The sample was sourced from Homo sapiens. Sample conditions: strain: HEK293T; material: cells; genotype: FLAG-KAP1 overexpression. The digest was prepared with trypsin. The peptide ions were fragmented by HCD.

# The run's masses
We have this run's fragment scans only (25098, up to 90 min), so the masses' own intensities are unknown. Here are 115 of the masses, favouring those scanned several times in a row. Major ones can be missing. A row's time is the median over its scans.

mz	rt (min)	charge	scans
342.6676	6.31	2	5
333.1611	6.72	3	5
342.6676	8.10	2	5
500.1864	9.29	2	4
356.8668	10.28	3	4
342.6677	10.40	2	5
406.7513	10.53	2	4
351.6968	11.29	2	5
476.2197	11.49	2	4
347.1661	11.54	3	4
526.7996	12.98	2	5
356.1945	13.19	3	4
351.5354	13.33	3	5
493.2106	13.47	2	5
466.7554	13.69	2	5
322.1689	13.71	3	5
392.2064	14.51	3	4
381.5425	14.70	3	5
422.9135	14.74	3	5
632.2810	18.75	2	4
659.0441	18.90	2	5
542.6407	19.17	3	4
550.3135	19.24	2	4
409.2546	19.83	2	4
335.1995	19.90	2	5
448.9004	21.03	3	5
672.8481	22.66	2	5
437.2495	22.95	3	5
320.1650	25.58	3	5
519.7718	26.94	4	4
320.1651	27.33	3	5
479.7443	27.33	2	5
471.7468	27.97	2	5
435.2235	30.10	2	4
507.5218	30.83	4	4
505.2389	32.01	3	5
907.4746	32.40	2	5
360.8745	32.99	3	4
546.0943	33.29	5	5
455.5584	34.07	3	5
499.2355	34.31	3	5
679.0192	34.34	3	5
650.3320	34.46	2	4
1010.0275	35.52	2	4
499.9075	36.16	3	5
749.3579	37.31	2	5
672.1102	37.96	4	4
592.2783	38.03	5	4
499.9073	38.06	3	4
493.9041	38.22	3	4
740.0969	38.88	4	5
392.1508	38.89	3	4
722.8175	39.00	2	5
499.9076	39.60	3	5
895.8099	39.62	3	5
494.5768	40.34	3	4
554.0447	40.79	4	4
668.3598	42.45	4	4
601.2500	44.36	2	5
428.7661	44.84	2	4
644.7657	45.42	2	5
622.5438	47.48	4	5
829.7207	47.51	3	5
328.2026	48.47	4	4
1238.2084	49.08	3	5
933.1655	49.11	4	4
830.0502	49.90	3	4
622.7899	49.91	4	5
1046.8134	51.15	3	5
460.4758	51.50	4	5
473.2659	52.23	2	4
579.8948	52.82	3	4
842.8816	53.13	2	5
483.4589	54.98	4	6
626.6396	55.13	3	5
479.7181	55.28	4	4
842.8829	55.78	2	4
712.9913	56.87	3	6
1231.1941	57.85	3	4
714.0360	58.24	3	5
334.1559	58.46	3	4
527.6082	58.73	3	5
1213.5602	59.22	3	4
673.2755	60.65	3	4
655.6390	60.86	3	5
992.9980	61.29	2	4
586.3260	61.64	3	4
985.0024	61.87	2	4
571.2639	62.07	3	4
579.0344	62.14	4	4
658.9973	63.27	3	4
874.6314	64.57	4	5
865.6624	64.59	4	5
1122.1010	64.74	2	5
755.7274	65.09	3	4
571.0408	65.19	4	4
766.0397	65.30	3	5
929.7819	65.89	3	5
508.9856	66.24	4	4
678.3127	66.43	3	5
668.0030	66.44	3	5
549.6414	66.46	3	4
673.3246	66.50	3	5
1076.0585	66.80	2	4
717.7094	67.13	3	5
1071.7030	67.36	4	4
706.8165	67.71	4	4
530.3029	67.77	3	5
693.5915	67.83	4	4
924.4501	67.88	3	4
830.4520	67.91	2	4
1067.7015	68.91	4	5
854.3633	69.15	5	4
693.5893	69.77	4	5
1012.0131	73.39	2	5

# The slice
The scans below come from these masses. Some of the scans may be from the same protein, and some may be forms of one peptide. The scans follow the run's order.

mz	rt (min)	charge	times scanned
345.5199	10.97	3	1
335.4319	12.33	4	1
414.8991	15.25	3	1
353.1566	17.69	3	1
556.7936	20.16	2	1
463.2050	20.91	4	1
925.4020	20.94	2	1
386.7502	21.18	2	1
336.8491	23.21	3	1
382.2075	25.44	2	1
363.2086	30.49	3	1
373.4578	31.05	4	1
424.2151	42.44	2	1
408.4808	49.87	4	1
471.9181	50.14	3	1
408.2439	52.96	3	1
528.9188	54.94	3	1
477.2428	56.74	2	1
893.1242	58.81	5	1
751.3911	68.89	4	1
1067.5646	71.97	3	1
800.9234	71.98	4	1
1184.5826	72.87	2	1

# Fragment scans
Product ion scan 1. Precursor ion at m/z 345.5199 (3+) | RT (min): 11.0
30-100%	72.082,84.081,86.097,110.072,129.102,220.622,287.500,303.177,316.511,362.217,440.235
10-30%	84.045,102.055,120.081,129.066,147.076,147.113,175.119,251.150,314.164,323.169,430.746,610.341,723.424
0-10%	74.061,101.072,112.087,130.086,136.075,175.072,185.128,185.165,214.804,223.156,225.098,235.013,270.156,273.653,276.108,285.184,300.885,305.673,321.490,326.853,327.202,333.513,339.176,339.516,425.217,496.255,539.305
Sequence: SSHLAVHQR
Confidence: high, 99%
Protein: Zinc finger protein 616 (ZNF616, Q08AN1) (or a close relative)
Peak annotations: 72.082 is V immonium, 84.045 is Q-NH3 immonium, 86.097 is L/I immonium, 101.072 is Q immonium, 110.072 is H immonium, 112.087 is R-NH3 immonium, 147.076 is a2, 175.072 is b2, 175.119 is y1, 185.128 is LA internal, 220.622 is y3++, 223.156 is HL-CO internal, 225.098 is SH internal, 251.150 is HL internal, 270.156 is y4++, 287.500 is y7+++, 303.177 is y2, 305.673 is y5++, 316.511 is y8+++, 339.516 is prec-H2O+++, 362.217 is y6++, 425.217 is b4, 430.746 is y7++, 440.235 is y3, 496.255 is b5, 539.305 is y4, 610.341 is y5, 723.424 is y6

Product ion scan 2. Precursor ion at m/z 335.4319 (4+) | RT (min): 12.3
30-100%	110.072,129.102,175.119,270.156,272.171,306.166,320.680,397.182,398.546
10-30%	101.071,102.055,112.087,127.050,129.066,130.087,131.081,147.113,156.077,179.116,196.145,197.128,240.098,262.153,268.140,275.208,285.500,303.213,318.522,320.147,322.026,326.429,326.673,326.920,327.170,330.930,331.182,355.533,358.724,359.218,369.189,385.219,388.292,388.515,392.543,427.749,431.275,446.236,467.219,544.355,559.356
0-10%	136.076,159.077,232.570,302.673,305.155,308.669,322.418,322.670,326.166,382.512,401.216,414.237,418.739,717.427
Sequence: QQEVHSAGNIKK
Confidence: fairly high, 90%
Protein: Zinc finger protein 23 (ZNF23, P17027)
Peak annotations: 101.071 is a1, 102.055 is E immonium, 110.072 is H immonium, 129.102 is y1-H2O, 130.087 is y1-NH3, 147.113 is y1, 240.098 is b2-NH3, 275.208 is y2, 285.500 is y8+++, 318.522 is y9+++, 330.930 is prec-H2O++++, 331.182 is prec-NH3++++, 359.218 is y7++, 388.292 is y3, 418.739 is y8-H2O++, 427.749 is y8++, 559.356 is y5, 717.427 is y7

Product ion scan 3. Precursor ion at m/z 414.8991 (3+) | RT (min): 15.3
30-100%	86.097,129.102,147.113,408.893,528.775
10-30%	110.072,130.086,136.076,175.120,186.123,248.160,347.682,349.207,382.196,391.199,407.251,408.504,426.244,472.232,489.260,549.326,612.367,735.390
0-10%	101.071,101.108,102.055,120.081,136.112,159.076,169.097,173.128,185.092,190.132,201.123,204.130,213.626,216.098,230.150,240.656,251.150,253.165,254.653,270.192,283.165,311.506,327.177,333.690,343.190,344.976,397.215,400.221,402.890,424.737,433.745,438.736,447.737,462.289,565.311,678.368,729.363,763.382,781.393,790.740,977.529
Sequence: IRHTGESLTTK
Confidence: high, 99%
Protein: Zinc finger protein 616 (ZNF616, Q08AN1)
Peak annotations: 86.097 is L/I immonium, 101.108 is K immonium, 102.055 is E immonium, 110.072 is H immonium, 129.102 is y1-H2O, 130.086 is y1-NH3, 147.113 is y1, 159.076 is TG internal, 173.128 is SL-CO internal, 201.123 is SL internal, 204.130 is b3++, 230.150 is y2-H2O, 248.160 is y2, 253.165 is b2-NH3, 254.653 is b4++, 270.192 is b2, 283.165 is b5++, 347.682 is b6++, 349.207 is y3, 382.196 is b7-H2O++, 391.199 is b7++, 407.251 is b3, 408.893 is prec-H2O+++, 438.736 is b8-H2O++, 447.737 is b8++, 462.289 is y4, 489.260 is b9-H2O++, 549.326 is y5, 565.311 is b5, 678.368 is y6, 735.390 is y7, 763.382 is b7-H2O, 781.393 is b7, 977.529 is b9-H2O

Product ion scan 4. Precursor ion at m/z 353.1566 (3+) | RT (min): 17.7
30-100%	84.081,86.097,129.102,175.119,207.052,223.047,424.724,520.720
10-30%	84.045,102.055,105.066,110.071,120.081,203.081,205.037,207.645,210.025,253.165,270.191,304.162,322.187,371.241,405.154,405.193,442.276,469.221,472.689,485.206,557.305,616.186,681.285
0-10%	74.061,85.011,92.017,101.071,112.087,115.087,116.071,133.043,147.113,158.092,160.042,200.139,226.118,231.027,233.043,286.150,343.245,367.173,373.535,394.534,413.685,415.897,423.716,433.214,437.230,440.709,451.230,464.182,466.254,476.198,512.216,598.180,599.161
Sequence: SC[Carbamidomethyl]KDDEFR with an M+1 precursor
Confidence: fairly high, 90%
Protein: Zinc finger protein 658 (ZNF658, Q5TYW1)
Peak annotations: 84.045 is E-H2O immonium, 84.081 is K-NH3 immonium, 102.055 is E immonium, 112.087 is R-NH3 immonium, 120.081 is F immonium, 133.043 is C(cam) immonium, 158.092 is y1-NH3, 175.119 is y1, 226.118 is y3++, 322.187 is y2, 405.193 is y6++, 433.214 is y3-H2O, 451.230 is y3, 476.198 is y7-H2O++, 485.206 is y7++, 681.285 is y5

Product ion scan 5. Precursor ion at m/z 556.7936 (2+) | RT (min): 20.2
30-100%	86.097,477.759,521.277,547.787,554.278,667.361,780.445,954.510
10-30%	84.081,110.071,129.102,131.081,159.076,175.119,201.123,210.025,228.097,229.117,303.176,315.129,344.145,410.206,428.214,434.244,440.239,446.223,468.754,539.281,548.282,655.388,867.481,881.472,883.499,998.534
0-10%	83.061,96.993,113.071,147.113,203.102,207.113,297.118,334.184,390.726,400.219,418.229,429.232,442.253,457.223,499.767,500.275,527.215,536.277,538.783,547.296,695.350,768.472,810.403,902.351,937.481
Sequence: ASSSLINHQR
Confidence: high, 99%
Protein: Zinc finger protein 616 (ZNF616, Q08AN1)
Peak annotations: 86.097 is L/I immonium, 110.071 is H immonium, 131.081 is a2, 159.076 is b2, 175.119 is y1, 201.123 is SL internal, 228.097 is b3-H2O, 303.176 is y2, 315.129 is b4-H2O, 334.184 is y5++, 390.726 is y6++, 418.229 is a5, 428.214 is b5-H2O, 434.244 is y7++, 440.239 is y3, 446.223 is b5, 468.754 is y8-H2O++, 477.759 is y8++, 521.277 is y9++, 547.787 is prec-H2O++, 548.282 is prec-NH3++, 554.278 is y4, 667.361 is y5, 780.445 is y6, 810.403 is b8, 867.481 is y7, 937.481 is y8-NH3, 954.510 is y8

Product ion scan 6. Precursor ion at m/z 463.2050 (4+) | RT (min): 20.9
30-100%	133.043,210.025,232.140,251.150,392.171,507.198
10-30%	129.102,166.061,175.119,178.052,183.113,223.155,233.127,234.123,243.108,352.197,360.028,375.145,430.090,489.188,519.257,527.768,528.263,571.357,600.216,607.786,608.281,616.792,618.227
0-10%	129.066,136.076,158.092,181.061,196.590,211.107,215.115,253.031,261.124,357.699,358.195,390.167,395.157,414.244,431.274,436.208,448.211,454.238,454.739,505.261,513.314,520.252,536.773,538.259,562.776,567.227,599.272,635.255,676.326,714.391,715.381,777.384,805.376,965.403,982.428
Sequence: IHTGEKPYEC[Carbamidomethyl]QDC[Carbamidomethyl]GR
Confidence: fairly high, 90%
Protein: Zinc finger protein 8 (ZNF8, P17098)
Peak annotations: 133.043 is C(cam) immonium, 136.076 is Y immonium, 158.092 is y1-NH3, 175.119 is y1, 196.590 is y3++, 215.115 is y2-NH3, 223.155 is a2, 232.140 is y2, 233.127 is PY-CO internal, 251.150 is b2, 261.124 is PY internal, 352.197 is b3, 375.145 is y3-NH3, 390.167 is PYE internal, 392.171 is y3, 454.739 is b8-H2O++, 489.188 is y4-H2O, 507.198 is y4, 519.257 is b9-H2O++, 520.252 is b5-H2O, 528.263 is b9++, 538.259 is b5, 599.272 is b10-H2O++, 608.281 is b10++, 618.227 is y5-NH3, 635.255 is y5

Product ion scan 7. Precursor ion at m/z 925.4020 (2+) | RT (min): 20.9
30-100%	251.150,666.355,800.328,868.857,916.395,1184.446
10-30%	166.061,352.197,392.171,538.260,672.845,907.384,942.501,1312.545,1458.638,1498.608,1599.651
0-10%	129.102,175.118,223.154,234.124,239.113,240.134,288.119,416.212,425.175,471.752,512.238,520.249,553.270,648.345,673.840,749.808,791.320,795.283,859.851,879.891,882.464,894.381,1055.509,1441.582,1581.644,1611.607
Same neutral mass as scan 6, at another charge and at about the same time. The peaks in common include scan 6's b2, b3, b5, y1 and y3.
Sequence: IHTGEKPYEC[Carbamidomethyl]QDC[Carbamidomethyl]GR
Confidence: fairly high, 85%
Alternative assignments: none of these (very low, 15%)
Protein: Zinc finger protein 8 (ZNF8, P17098)
Peak annotations: 175.118 is y1, 223.154 is a2, 239.113 is HT internal, 251.150 is b2, 288.119 is TGE internal, 352.197 is b3, 392.171 is y3, 416.212 is TGEK internal, 425.175 is HTGE internal, 520.249 is b5-H2O, 538.260 is b5, 648.345 is b6-H2O, 666.355 is b6, 749.808 is y12++, 791.320 is y13-H2O++, 795.283 is y6, 800.328 is y13++, 859.851 is y14-H2O++, 868.857 is y14++, 916.395 is prec-H2O++, 1055.509 is b9, 1184.446 is y9, 1312.545 is y10, 1441.582 is y11, 1458.638 is b12, 1498.608 is y12, 1581.644 is y13-H2O, 1599.651 is y13

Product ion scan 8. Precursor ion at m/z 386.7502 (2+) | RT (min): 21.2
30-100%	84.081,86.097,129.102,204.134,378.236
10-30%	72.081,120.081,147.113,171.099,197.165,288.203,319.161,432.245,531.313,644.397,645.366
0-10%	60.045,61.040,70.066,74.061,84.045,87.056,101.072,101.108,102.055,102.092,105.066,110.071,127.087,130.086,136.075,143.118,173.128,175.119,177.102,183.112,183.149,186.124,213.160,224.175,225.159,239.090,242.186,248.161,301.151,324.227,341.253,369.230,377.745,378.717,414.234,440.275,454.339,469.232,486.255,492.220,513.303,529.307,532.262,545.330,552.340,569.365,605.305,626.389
Sequence: KLVPSTK
Confidence: fairly high, 85%
Alternative assignments: KILDVGK (very low, 10%)
Protein: E3 ubiquitin-protein ligase SHPRH (SHPRH, Q149N8) (or a close relative)
Peak annotations for the leading candidate: 60.045 is S immonium, 70.066 is P immonium, 72.081 is V immonium, 74.061 is T immonium, 84.081 is K-NH3 immonium, 86.097 is L/I immonium, 101.108 is a1, 129.102 is y1-H2O, 130.086 is y1-NH3, 147.113 is y1, 224.175 is b2-H2O, 225.159 is b2-NH3, 242.186 is b2, 248.161 is y2, 324.227 is b3-NH3, 341.253 is b3, 377.745 is prec-H2O++, 378.236 is prec-NH3++, 414.234 is y4-H2O, 432.245 is y4, 513.303 is y5-H2O, 531.313 is y5, 626.389 is b6, 644.397 is y6

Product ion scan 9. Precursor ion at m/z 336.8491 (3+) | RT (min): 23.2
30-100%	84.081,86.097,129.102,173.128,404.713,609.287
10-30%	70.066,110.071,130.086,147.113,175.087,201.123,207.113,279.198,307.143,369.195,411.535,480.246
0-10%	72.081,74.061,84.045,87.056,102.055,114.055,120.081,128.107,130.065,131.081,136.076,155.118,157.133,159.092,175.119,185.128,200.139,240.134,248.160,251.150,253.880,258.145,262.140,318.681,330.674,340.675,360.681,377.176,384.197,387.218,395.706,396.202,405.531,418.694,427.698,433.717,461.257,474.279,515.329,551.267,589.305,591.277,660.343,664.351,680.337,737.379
Sequence: SIAKEGFEK
Confidence: high, 99%
Protein: 60 kDa heat shock protein, mitochondrial (HSPD1, P10809)
Peak annotations: 74.061 is y1++, 84.045 is E-H2O immonium, 84.081 is K-NH3 immonium, 86.097 is L/I immonium, 102.055 is E immonium, 120.081 is F immonium, 129.102 is y1-H2O, 130.086 is y1-NH3, 147.113 is y1, 157.133 is IA-CO internal, 173.128 is a2, 185.128 is IA internal, 200.139 is AK internal, 201.123 is b2, 258.145 is y2-H2O, 360.681 is y6-NH3++, 369.195 is y6++, 395.706 is y7-H2O++, 396.202 is y7-NH3++, 404.713 is y7++, 461.257 is y8++, 480.246 is y4, 591.277 is y5-H2O, 609.287 is y5, 737.379 is y6

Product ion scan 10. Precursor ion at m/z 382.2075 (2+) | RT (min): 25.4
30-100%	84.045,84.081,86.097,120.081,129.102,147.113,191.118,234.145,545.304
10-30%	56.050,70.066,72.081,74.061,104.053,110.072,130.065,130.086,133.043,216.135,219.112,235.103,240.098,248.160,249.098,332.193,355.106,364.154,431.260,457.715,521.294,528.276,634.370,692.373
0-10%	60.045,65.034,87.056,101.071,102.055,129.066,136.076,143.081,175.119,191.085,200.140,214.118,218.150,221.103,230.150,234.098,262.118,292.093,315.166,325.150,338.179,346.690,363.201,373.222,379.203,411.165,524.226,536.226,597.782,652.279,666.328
Sequence: AFNVNAK
Confidence: high, 99%
Protein: Zinc finger protein 23 (ZNF23, P17027)
Peak annotations: 72.081 is V immonium, 84.081 is K-NH3 immonium, 87.056 is N immonium, 120.081 is F immonium, 129.102 is y1-H2O, 130.086 is y1-NH3, 147.113 is y1, 191.118 is a2, 200.140 is y2-H2O, 214.118 is NV internal, 216.135 is y4++, 218.150 is y2, 219.112 is b2, 262.118 is FN internal, 315.166 is y3-NH3, 332.193 is y3, 338.179 is y6-NH3++, 346.690 is y6++, 431.260 is y4, 528.276 is y5-NH3, 545.304 is y5, 692.373 is y6

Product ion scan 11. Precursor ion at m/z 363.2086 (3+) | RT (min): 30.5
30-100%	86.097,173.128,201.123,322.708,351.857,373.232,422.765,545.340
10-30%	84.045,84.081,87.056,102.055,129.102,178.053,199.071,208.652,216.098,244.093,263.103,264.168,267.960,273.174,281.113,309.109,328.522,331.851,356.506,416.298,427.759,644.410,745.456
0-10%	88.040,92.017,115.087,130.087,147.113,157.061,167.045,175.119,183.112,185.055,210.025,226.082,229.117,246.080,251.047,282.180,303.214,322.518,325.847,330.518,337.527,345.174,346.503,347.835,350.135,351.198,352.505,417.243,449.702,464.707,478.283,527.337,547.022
Sequence: NEVTVELRK
Confidence: high, 99%
Protein: Importin subunit alpha-4 (KPNA3, O00505)
Peak annotations: 84.045 is E-H2O immonium, 84.081 is K-NH3 immonium, 86.097 is L/I immonium, 87.056 is a1, 102.055 is E immonium, 129.102 is y1-H2O, 130.087 is y1-NH3, 147.113 is y1, 173.128 is VT-CO internal, 183.112 is VT-H2O internal, 201.123 is VT internal, 208.652 is y3++, 216.098 is a2, 226.082 is b2-H2O, 229.117 is EV internal, 244.093 is b2, 264.168 is y4-H2O++, 273.174 is y4++, 282.180 is y7+++, 303.214 is y2, 322.708 is y5++, 373.232 is y6++, 416.298 is y3, 422.765 is y7++, 478.283 is y8-H2O++, 545.340 is y4, 644.410 is y5, 745.456 is y6

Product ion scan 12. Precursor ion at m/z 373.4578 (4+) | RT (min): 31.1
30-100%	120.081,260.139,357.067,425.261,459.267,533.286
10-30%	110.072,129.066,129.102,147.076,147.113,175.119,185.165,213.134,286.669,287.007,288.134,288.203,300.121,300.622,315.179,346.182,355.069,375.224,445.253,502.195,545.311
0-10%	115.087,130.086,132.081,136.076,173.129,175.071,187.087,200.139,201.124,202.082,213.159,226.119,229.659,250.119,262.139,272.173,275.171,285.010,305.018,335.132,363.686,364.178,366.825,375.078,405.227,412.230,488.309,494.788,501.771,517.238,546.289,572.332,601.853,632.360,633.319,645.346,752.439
Sequence: SSNLTVHQVIHAGK
Confidence: fairly high, 90%
Protein: Zinc finger protein 616 (ZNF616, Q08AN1)
Peak annotations: 110.072 is H immonium, 129.102 is y1-H2O, 130.086 is y1-NH3, 147.076 is a2, 147.113 is y1, 175.071 is b2, 275.171 is y3, 412.230 is y4, 445.253 is y8++, 494.788 is y9++, 545.311 is y10++, 601.853 is y11++, 752.439 is y7

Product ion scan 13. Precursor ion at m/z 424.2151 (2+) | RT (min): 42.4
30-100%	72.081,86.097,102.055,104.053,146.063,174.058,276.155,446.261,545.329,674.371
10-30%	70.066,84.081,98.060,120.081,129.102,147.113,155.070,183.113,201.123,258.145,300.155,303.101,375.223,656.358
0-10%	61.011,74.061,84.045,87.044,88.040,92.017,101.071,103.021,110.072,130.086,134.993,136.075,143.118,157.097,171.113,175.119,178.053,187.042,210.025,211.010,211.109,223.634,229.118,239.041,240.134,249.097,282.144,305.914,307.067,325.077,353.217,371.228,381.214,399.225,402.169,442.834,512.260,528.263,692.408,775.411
Sequence: [Acetyl]-MEVAVEK
Confidence: high, 99%
Protein: Transcription intermediary factor 1-alpha (TRIM24, O15164)
Peak annotations: 72.081 is V immonium, 84.045 is E-H2O immonium, 84.081 is K-NH3 immonium, 102.055 is E immonium, 104.053 is M immonium, 129.102 is y1-H2O, 130.086 is y1-NH3, 143.118 is VA-CO internal, 146.063 is a1, 147.113 is y1, 171.113 is VA internal, 174.058 is b1, 201.123 is EV-CO internal, 211.109 is EV-H2O internal, 223.634 is y4++, 229.118 is EV internal, 258.145 is y2-H2O, 276.155 is y2, 282.144 is EVA-H2O internal, 300.155 is EVA internal, 303.101 is b2, 375.223 is y3, 399.225 is EVAV internal, 402.169 is b3, 446.261 is y4, 545.329 is y5, 656.358 is y6-H2O, 674.371 is y6

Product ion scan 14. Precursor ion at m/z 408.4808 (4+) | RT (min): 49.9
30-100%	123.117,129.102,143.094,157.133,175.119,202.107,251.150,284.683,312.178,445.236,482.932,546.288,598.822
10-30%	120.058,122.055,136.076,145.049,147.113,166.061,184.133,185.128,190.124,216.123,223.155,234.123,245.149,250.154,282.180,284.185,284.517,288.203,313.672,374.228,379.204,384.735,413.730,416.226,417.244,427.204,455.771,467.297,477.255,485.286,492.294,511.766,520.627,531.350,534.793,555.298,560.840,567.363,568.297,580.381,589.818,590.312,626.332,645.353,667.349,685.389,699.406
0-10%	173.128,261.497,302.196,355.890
Sequence: ALLHQLESLAKDHR
Confidence: high, 99%
Protein: Transcription intermediary factor 1-alpha (TRIM24, O15164)
Peak annotations: 157.133 is a2, 175.119 is y1, 185.128 is b2, 312.178 is y2, 313.672 is y5++, 413.730 is y7++, 427.204 is y3, 445.236 is y11+++, 482.932 is y12+++, 492.294 is LLHQ internal, 520.627 is y13+++, 534.793 is y9++, 555.298 is y4, 589.818 is y10-H2O++, 590.312 is y10-NH3++, 598.822 is y10++, 626.332 is y5, 667.349 is y11++

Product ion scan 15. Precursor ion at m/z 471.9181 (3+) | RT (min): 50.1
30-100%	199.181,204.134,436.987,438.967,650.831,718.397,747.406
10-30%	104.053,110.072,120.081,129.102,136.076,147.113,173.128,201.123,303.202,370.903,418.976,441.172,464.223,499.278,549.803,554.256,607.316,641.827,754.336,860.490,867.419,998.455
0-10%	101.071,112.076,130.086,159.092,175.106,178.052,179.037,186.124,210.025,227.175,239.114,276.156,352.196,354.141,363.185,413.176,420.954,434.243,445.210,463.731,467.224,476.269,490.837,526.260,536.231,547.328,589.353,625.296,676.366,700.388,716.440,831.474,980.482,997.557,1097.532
Sequence: ISDTHLAEIMVGK
Confidence: high, 99%
Protein: Spindlin-3 (SPIN3, Q5JUX0)
Peak annotations: 104.053 is M immonium, 110.072 is H immonium, 129.102 is y1-H2O, 130.086 is y1-NH3, 147.113 is y1, 173.128 is a2, 186.124 is y2-H2O, 201.123 is b2, 204.134 is y2, 239.114 is TH internal, 303.202 is y3, 352.196 is THL internal, 354.141 is DTH internal, 434.243 is y4, 441.172 is SDTH internal, 445.210 is AEIM internal, 467.224 is DTHL internal, 499.278 is y9++, 526.260 is a5, 547.328 is y5, 549.803 is y10++, 554.256 is b5, 607.316 is y11++, 641.827 is y12-H2O++, 650.831 is y12++, 676.366 is y6, 747.406 is y7, 860.490 is y8, 867.419 is b8, 997.557 is y9

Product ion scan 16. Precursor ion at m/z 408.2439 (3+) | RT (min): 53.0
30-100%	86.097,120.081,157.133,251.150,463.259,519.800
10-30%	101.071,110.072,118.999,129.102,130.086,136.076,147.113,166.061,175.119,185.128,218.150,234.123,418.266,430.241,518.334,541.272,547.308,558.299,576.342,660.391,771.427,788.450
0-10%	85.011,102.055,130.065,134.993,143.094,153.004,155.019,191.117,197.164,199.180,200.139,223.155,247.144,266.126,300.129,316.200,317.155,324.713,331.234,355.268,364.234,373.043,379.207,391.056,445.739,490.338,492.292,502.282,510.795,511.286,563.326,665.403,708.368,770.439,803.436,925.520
Against scan 14, the neutral mass is about 408.18 Da lighter. Shared peaks include that scan's b2. Moved by the same mass, divided by the ion's charge: scan 14's y4 to 147.113 (y1 here), y5 to 218.150 (y2 here), y11++ to 463.259 (y8++ here).
Sequence: ALLHQLESLAK
Confidence: high, 99%
Protein: Transcription intermediary factor 1-alpha (TRIM24, O15164)
Peak annotations: 86.097 is L/I immonium, 101.071 is Q immonium, 102.055 is E immonium, 110.072 is H immonium, 129.102 is y1-H2O, 130.086 is y1-NH3, 147.113 is y1, 157.133 is a2, 185.128 is b2, 200.139 is y2-H2O, 218.150 is y2, 223.155 is LH-CO internal, 251.150 is LH internal, 266.126 is HQ internal, 331.234 is y3, 364.234 is LLH internal, 379.207 is LHQ internal, 418.266 is y4, 463.259 is y8++, 492.292 is LLHQ internal, 510.795 is y9-H2O++, 511.286 is y9-NH3++, 519.800 is y9++, 547.308 is y5, 563.326 is b5, 576.342 is y10++, 660.391 is y6, 770.439 is y7-H2O, 771.427 is y7-NH3, 788.450 is y7

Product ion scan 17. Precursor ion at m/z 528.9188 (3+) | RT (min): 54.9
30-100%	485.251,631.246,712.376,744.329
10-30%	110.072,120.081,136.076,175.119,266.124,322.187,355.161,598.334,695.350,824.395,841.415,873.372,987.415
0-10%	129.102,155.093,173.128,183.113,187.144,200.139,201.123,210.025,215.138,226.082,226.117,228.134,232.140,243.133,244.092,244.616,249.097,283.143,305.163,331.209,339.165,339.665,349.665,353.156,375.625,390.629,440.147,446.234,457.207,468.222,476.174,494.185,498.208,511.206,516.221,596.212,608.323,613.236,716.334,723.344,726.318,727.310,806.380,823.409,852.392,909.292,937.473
Sequence: HQSYDIENLYFR
Confidence: high, 99%
Protein: Zinc finger protein 616 (ZNF616, Q08AN1)
Peak annotations: 110.072 is H immonium, 120.081 is F immonium, 136.076 is Y immonium, 175.119 is y1, 200.139 is NL-CO internal, 215.138 is IE-CO internal, 226.082 is EN-H2O internal, 228.134 is NL internal, 243.133 is IE internal, 244.092 is EN internal, 249.097 is b2-NH3, 266.124 is b2, 305.163 is y2-NH3, 322.187 is y2, 353.156 is b3, 468.222 is y3-NH3, 485.251 is y3, 494.185 is QSYD internal, 498.208 is b4-H2O, 516.221 is b4, 598.334 is y4, 613.236 is b5-H2O, 631.246 is b5, 695.350 is y5-NH3, 712.376 is y5, 716.334 is a6, 726.318 is b6-H2O, 727.310 is b6-NH3, 744.329 is b6, 823.409 is y6-H2O, 824.395 is y6-NH3, 841.415 is y6, 873.372 is b7, 937.473 is y7-NH3, 987.415 is b8

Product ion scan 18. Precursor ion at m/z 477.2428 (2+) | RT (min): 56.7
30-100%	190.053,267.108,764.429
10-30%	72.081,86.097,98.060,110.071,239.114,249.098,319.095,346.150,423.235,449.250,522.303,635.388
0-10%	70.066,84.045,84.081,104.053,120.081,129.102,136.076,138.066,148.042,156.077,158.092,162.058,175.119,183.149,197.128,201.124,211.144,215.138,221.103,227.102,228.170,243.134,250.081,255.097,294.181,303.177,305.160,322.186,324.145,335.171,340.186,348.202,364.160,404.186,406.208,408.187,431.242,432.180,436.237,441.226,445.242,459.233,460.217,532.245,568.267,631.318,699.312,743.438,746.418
Sequence: [Acetyl]-M[Oxidation]ELVTFR
Confidence: high, 99%
Protein: Zinc finger protein 595 (ZNF595, Q8IYB9)
Peak annotations: 72.081 is V immonium, 84.045 is E-H2O immonium, 86.097 is L/I immonium, 104.053 is M immonium, 120.081 is F immonium, 158.092 is y1-NH3, 162.058 is a1, 175.119 is y1, 190.053 is b1, 201.124 is VT internal, 215.138 is EL-CO internal, 243.134 is EL internal, 255.097 is b2-CH4SO, 305.160 is y2-NH3, 319.095 is b2, 322.186 is y2, 404.186 is a3, 406.208 is y3-NH3, 423.235 is y3, 432.180 is b3, 445.242 is prec-CH4SO++, 522.303 is y4, 635.388 is y5, 746.418 is y6-H2O, 764.429 is y6

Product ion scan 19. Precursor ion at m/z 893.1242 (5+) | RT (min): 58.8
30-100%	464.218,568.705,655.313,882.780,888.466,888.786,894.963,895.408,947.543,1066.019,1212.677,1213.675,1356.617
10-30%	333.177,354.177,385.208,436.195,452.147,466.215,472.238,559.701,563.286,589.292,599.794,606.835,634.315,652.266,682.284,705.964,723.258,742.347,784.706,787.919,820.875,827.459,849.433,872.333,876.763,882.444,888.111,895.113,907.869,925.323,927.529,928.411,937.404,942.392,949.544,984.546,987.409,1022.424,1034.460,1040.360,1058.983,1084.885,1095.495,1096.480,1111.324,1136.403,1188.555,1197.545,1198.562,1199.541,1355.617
Sequence: unassigned

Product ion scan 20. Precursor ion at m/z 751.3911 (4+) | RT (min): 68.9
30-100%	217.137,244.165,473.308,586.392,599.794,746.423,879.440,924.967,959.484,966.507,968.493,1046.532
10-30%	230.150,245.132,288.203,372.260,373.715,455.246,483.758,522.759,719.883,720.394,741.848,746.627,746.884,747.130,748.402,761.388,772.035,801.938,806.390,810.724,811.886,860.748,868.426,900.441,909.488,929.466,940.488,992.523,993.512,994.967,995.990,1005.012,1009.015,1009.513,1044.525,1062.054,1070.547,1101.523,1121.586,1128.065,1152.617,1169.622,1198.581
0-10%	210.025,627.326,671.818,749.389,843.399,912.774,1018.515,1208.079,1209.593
Sequence: TLYRDVMLENYSHLISVGYC[Carbamidomethyl]ITKPK with an M+2 precursor
Confidence: high, 99%
Protein: Zinc finger protein 658 (ZNF658, Q5TYW1)
Peak annotations: 217.137 is ML-CO internal, 230.150 is TK internal, 244.165 is y2, 245.132 is ML internal, 372.260 is y3, 373.715 is y6++, 455.246 is y7++, 473.308 is y4, 483.758 is y8++, 586.392 is y5, 627.326 is y16+++, 746.423 is y6, 746.627 is prec-NH3++++, 746.884 is prec-NH3++++ isotope, 747.130 is prec-NH3++++ 2nd isotope, 748.402 is b6, 801.938 is y14++, 811.886 is b13++, 868.426 is b14++, 879.440 is b7, 909.488 is y7, 924.967 is b15++, 929.466 is y23+++, 940.488 is y16++, 959.484 is b16-H2O++, 966.507 is y8, 968.493 is b16++, 992.523 is b8, 1005.012 is y17++, 1009.015 is b17-H2O++, 1009.513 is b17-NH3++, 1046.532 is b18++, 1128.065 is b19++, 1152.617 is y10, 1208.079 is b20++

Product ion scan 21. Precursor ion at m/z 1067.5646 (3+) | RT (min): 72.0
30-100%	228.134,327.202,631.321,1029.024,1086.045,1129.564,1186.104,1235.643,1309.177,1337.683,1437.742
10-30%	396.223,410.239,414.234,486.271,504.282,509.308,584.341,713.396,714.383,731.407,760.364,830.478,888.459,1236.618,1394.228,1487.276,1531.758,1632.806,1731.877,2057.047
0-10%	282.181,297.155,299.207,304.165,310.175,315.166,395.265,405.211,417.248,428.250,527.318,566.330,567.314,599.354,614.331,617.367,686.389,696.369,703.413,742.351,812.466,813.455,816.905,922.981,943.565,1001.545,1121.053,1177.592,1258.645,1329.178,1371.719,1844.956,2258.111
Sequence: NLVSLGFVISNPDLVTC[Carbamidomethyl]LEQIKEPC[Carbamidomethyl]NLK
Confidence: high, 99%
Protein: Zinc finger protein 595 (ZNF595, Q8IYB9)
Peak annotations: 228.134 is b2, 297.155 is ISN-H2O internal, 299.207 is a3, 304.165 is GFV internal, 310.175 is b3-NH3, 315.166 is ISN internal, 327.202 is b3, 396.223 is b4-H2O, 405.211 is SLGF internal, 414.234 is b4, 417.248 is LGFV internal, 509.308 is b5-H2O, 527.318 is b5, 566.330 is b6-H2O, 567.314 is b6-NH3, 584.341 is b6, 631.321 is y5, 703.413 is a7, 713.396 is b7-H2O, 714.383 is b7-NH3, 731.407 is b7, 742.351 is y6-H2O, 760.364 is y6, 812.466 is b8-H2O, 813.455 is b8-NH3, 816.905 is y13++, 830.478 is b8, 888.459 is y7, 922.981 is y15++, 943.565 is b9, 1001.545 is y8, 1029.024 is y17++, 1086.045 is y18++, 1121.053 is y19-NH3++, 1129.564 is y19++, 1177.592 is y20-NH3++, 1186.104 is y20++, 1235.643 is y21++, 1258.645 is y10, 1309.177 is y22++, 1329.178 is y23-NH3++, 1337.683 is y23++, 1371.719 is y11, 1394.228 is y24++, 1437.742 is y25++, 1487.276 is y26++, 1531.758 is y12, 1632.806 is y13, 1731.877 is y14, 1844.956 is y15, 2057.047 is y17, 2258.111 is y19

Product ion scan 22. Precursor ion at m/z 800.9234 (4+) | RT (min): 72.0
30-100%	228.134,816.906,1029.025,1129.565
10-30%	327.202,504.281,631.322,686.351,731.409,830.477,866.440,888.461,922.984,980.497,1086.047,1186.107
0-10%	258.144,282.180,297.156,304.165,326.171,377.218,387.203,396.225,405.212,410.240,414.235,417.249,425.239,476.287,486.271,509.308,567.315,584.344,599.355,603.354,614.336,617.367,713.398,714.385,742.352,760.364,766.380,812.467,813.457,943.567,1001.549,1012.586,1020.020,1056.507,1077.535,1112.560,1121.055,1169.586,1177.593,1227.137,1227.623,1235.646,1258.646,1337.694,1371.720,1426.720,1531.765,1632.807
The same neutral mass as scan 21, at another charge and at about the same time. Shared peaks include that scan's y13++, y15++, y17++, y18++, y19++, y20++, y21++ and y23++.
Sequence: NLVSLGFVISNPDLVTC[Carbamidomethyl]LEQIKEPC[Carbamidomethyl]NLK
Confidence: high, 99%
Protein: Zinc finger protein 595 (ZNF595, Q8IYB9)
Peak annotations: 228.134 is b2, 258.144 is KE internal, 304.165 is GFV internal, 326.171 is PDL internal, 327.202 is b3, 396.225 is b4-H2O, 405.212 is SLGF internal, 414.235 is b4, 417.249 is LGFV internal, 425.239 is PDLV internal, 509.308 is b5-H2O, 567.315 is b6-NH3, 584.344 is b6, 631.322 is y5, 686.351 is y17+++, 713.398 is b7-H2O, 714.385 is b7-NH3, 731.409 is b7, 742.352 is y6-H2O, 760.364 is y6, 766.380 is y12++, 812.467 is b8-H2O, 813.457 is b8-NH3, 816.906 is y13++, 830.477 is b8, 866.440 is y14++, 888.461 is y7, 922.984 is y15++, 943.567 is b9, 980.497 is y16++, 1001.549 is y8, 1012.586 is b10-H2O, 1020.020 is y17-H2O++, 1029.025 is y17++, 1077.535 is y18-NH3++, 1086.047 is y18++, 1121.055 is y19-NH3++, 1129.565 is y19++, 1177.593 is y20-NH3++, 1186.107 is y20++, 1227.137 is y21-NH3++, 1235.646 is y21++, 1258.646 is y10, 1337.694 is y23++, 1371.720 is y11, 1531.765 is y12, 1632.807 is y13

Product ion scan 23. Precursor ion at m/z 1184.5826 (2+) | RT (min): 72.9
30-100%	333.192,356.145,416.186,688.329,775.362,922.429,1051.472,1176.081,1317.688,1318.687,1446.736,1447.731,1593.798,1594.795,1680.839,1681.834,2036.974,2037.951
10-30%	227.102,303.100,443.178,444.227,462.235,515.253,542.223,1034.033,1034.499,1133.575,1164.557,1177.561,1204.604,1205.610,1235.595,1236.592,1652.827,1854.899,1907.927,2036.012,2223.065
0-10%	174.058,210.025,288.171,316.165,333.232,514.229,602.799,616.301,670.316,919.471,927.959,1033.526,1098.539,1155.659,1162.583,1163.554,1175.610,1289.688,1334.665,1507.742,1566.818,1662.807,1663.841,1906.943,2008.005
Sequence: [Acetyl]-MELVTFRDVAIEFSPEEWK
Confidence: high, 99%
Protein: Zinc finger protein 595 (ZNF595, Q8IYB9)
Peak annotations: 174.058 is b1, 227.102 is PE internal, 303.100 is b2, 316.165 is y2-NH3, 333.192 is y2, 356.145 is PEE internal, 416.186 is b3, 443.178 is SPEE internal, 444.227 is y3-H2O, 462.235 is y3, 515.253 is b4, 542.223 is PEEW internal, 602.799 is b10++, 616.301 is b5, 670.316 is y5-H2O, 688.329 is y5, 775.362 is y6, 919.471 is b7, 922.429 is y7, 1033.526 is y17++, 1034.499 is b8, 1051.472 is y8, 1133.575 is b9, 1164.557 is y9, 1204.604 is b10, 1205.610 is b10 isotope, 1235.595 is y10, 1236.592 is y10 isotope, 1289.688 is a11, 1317.688 is b11, 1318.687 is b11 isotope, 1334.665 is y11, 1446.736 is b12, 1447.731 is b12 isotope, 1593.798 is b13, 1594.795 is b13 isotope, 1652.827 is a14, 1662.807 is b14-H2O, 1680.839 is b14, 1681.834 is b14 isotope

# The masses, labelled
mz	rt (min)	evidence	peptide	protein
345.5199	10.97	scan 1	SSHLAVHQR	ZNF616 (or a close relative)
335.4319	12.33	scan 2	QQEVHSAGNIKK	ZNF23
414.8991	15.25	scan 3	IRHTGESLTTK	ZNF616
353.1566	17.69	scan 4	SC[Carbamidomethyl]KDDEFR with an M+1 precursor	ZNF658
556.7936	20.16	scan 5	ASSSLINHQR	ZNF616
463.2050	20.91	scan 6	IHTGEKPYEC[Carbamidomethyl]QDC[Carbamidomethyl]GR	ZNF8
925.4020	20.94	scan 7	IHTGEKPYEC[Carbamidomethyl]QDC[Carbamidomethyl]GR	ZNF8
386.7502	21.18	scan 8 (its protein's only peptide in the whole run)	KLVPSTK	SHPRH (or a close relative) (rests on one peptide)
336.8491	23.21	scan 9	SIAKEGFEK	HSPD1
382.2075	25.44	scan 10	AFNVNAK	ZNF23
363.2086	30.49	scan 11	NEVTVELRK	KPNA3
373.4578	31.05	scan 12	SSNLTVHQVIHAGK	ZNF616
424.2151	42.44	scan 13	[Acetyl]-MEVAVEK	TRIM24
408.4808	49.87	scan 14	ALLHQLESLAKDHR	TRIM24
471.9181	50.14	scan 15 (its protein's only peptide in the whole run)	ISDTHLAEIMVGK	SPIN3 (rests on one peptide)
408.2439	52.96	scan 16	ALLHQLESLAK	TRIM24
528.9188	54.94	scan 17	HQSYDIENLYFR	ZNF616
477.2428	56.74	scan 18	[Acetyl]-M[Oxidation]ELVTFR	ZNF595
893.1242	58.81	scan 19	unlabelled	-
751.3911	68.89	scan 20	TLYRDVMLENYSHLISVGYC[Carbamidomethyl]ITKPK with an M+2 precursor	ZNF658
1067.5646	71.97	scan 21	NLVSLGFVISNPDLVTC[Carbamidomethyl]LEQIKEPC[Carbamidomethyl]NLK	ZNF595
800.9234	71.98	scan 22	NLVSLGFVISNPDLVTC[Carbamidomethyl]LEQIKEPC[Carbamidomethyl]NLK	ZNF595
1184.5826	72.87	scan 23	[Acetyl]-MELVTFRDVAIEFSPEEWK	ZNF595

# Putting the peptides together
- Scans 1, 3, 5, 12 and 17: 5 peptides of Zinc finger protein 616 (ZNF616, Q08AN1). These scans cover residues 77-88, 196-205, 281-289, 337-350 and 765-775 of its 781 residues. 1 of the peptides could also come from a close relative.
- Scans 2 and 10: 2 peptides of Zinc finger protein 23 (ZNF23, P17027). These scans cover residues 89-100 and 316-322 of its 643 residues.
- Scans 4 and 20: 2 peptides of Zinc finger protein 658 (ZNF658, Q5TYW1). These scans cover residues 31-55 and 242-249 of its 1059 residues.
- Scans 13, 14 and 16: 3 peptides of Transcription intermediary factor 1-alpha (TRIM24, O15164). These scans cover residues 1-7 and 326-339 of its 1050 residues.
- Scans 18, 21, 22 and 23: 3 peptides of Zinc finger protein 595 (ZNF595, Q8IYB9). These scans cover residues 1-19 and 39-66 of its 648 residues.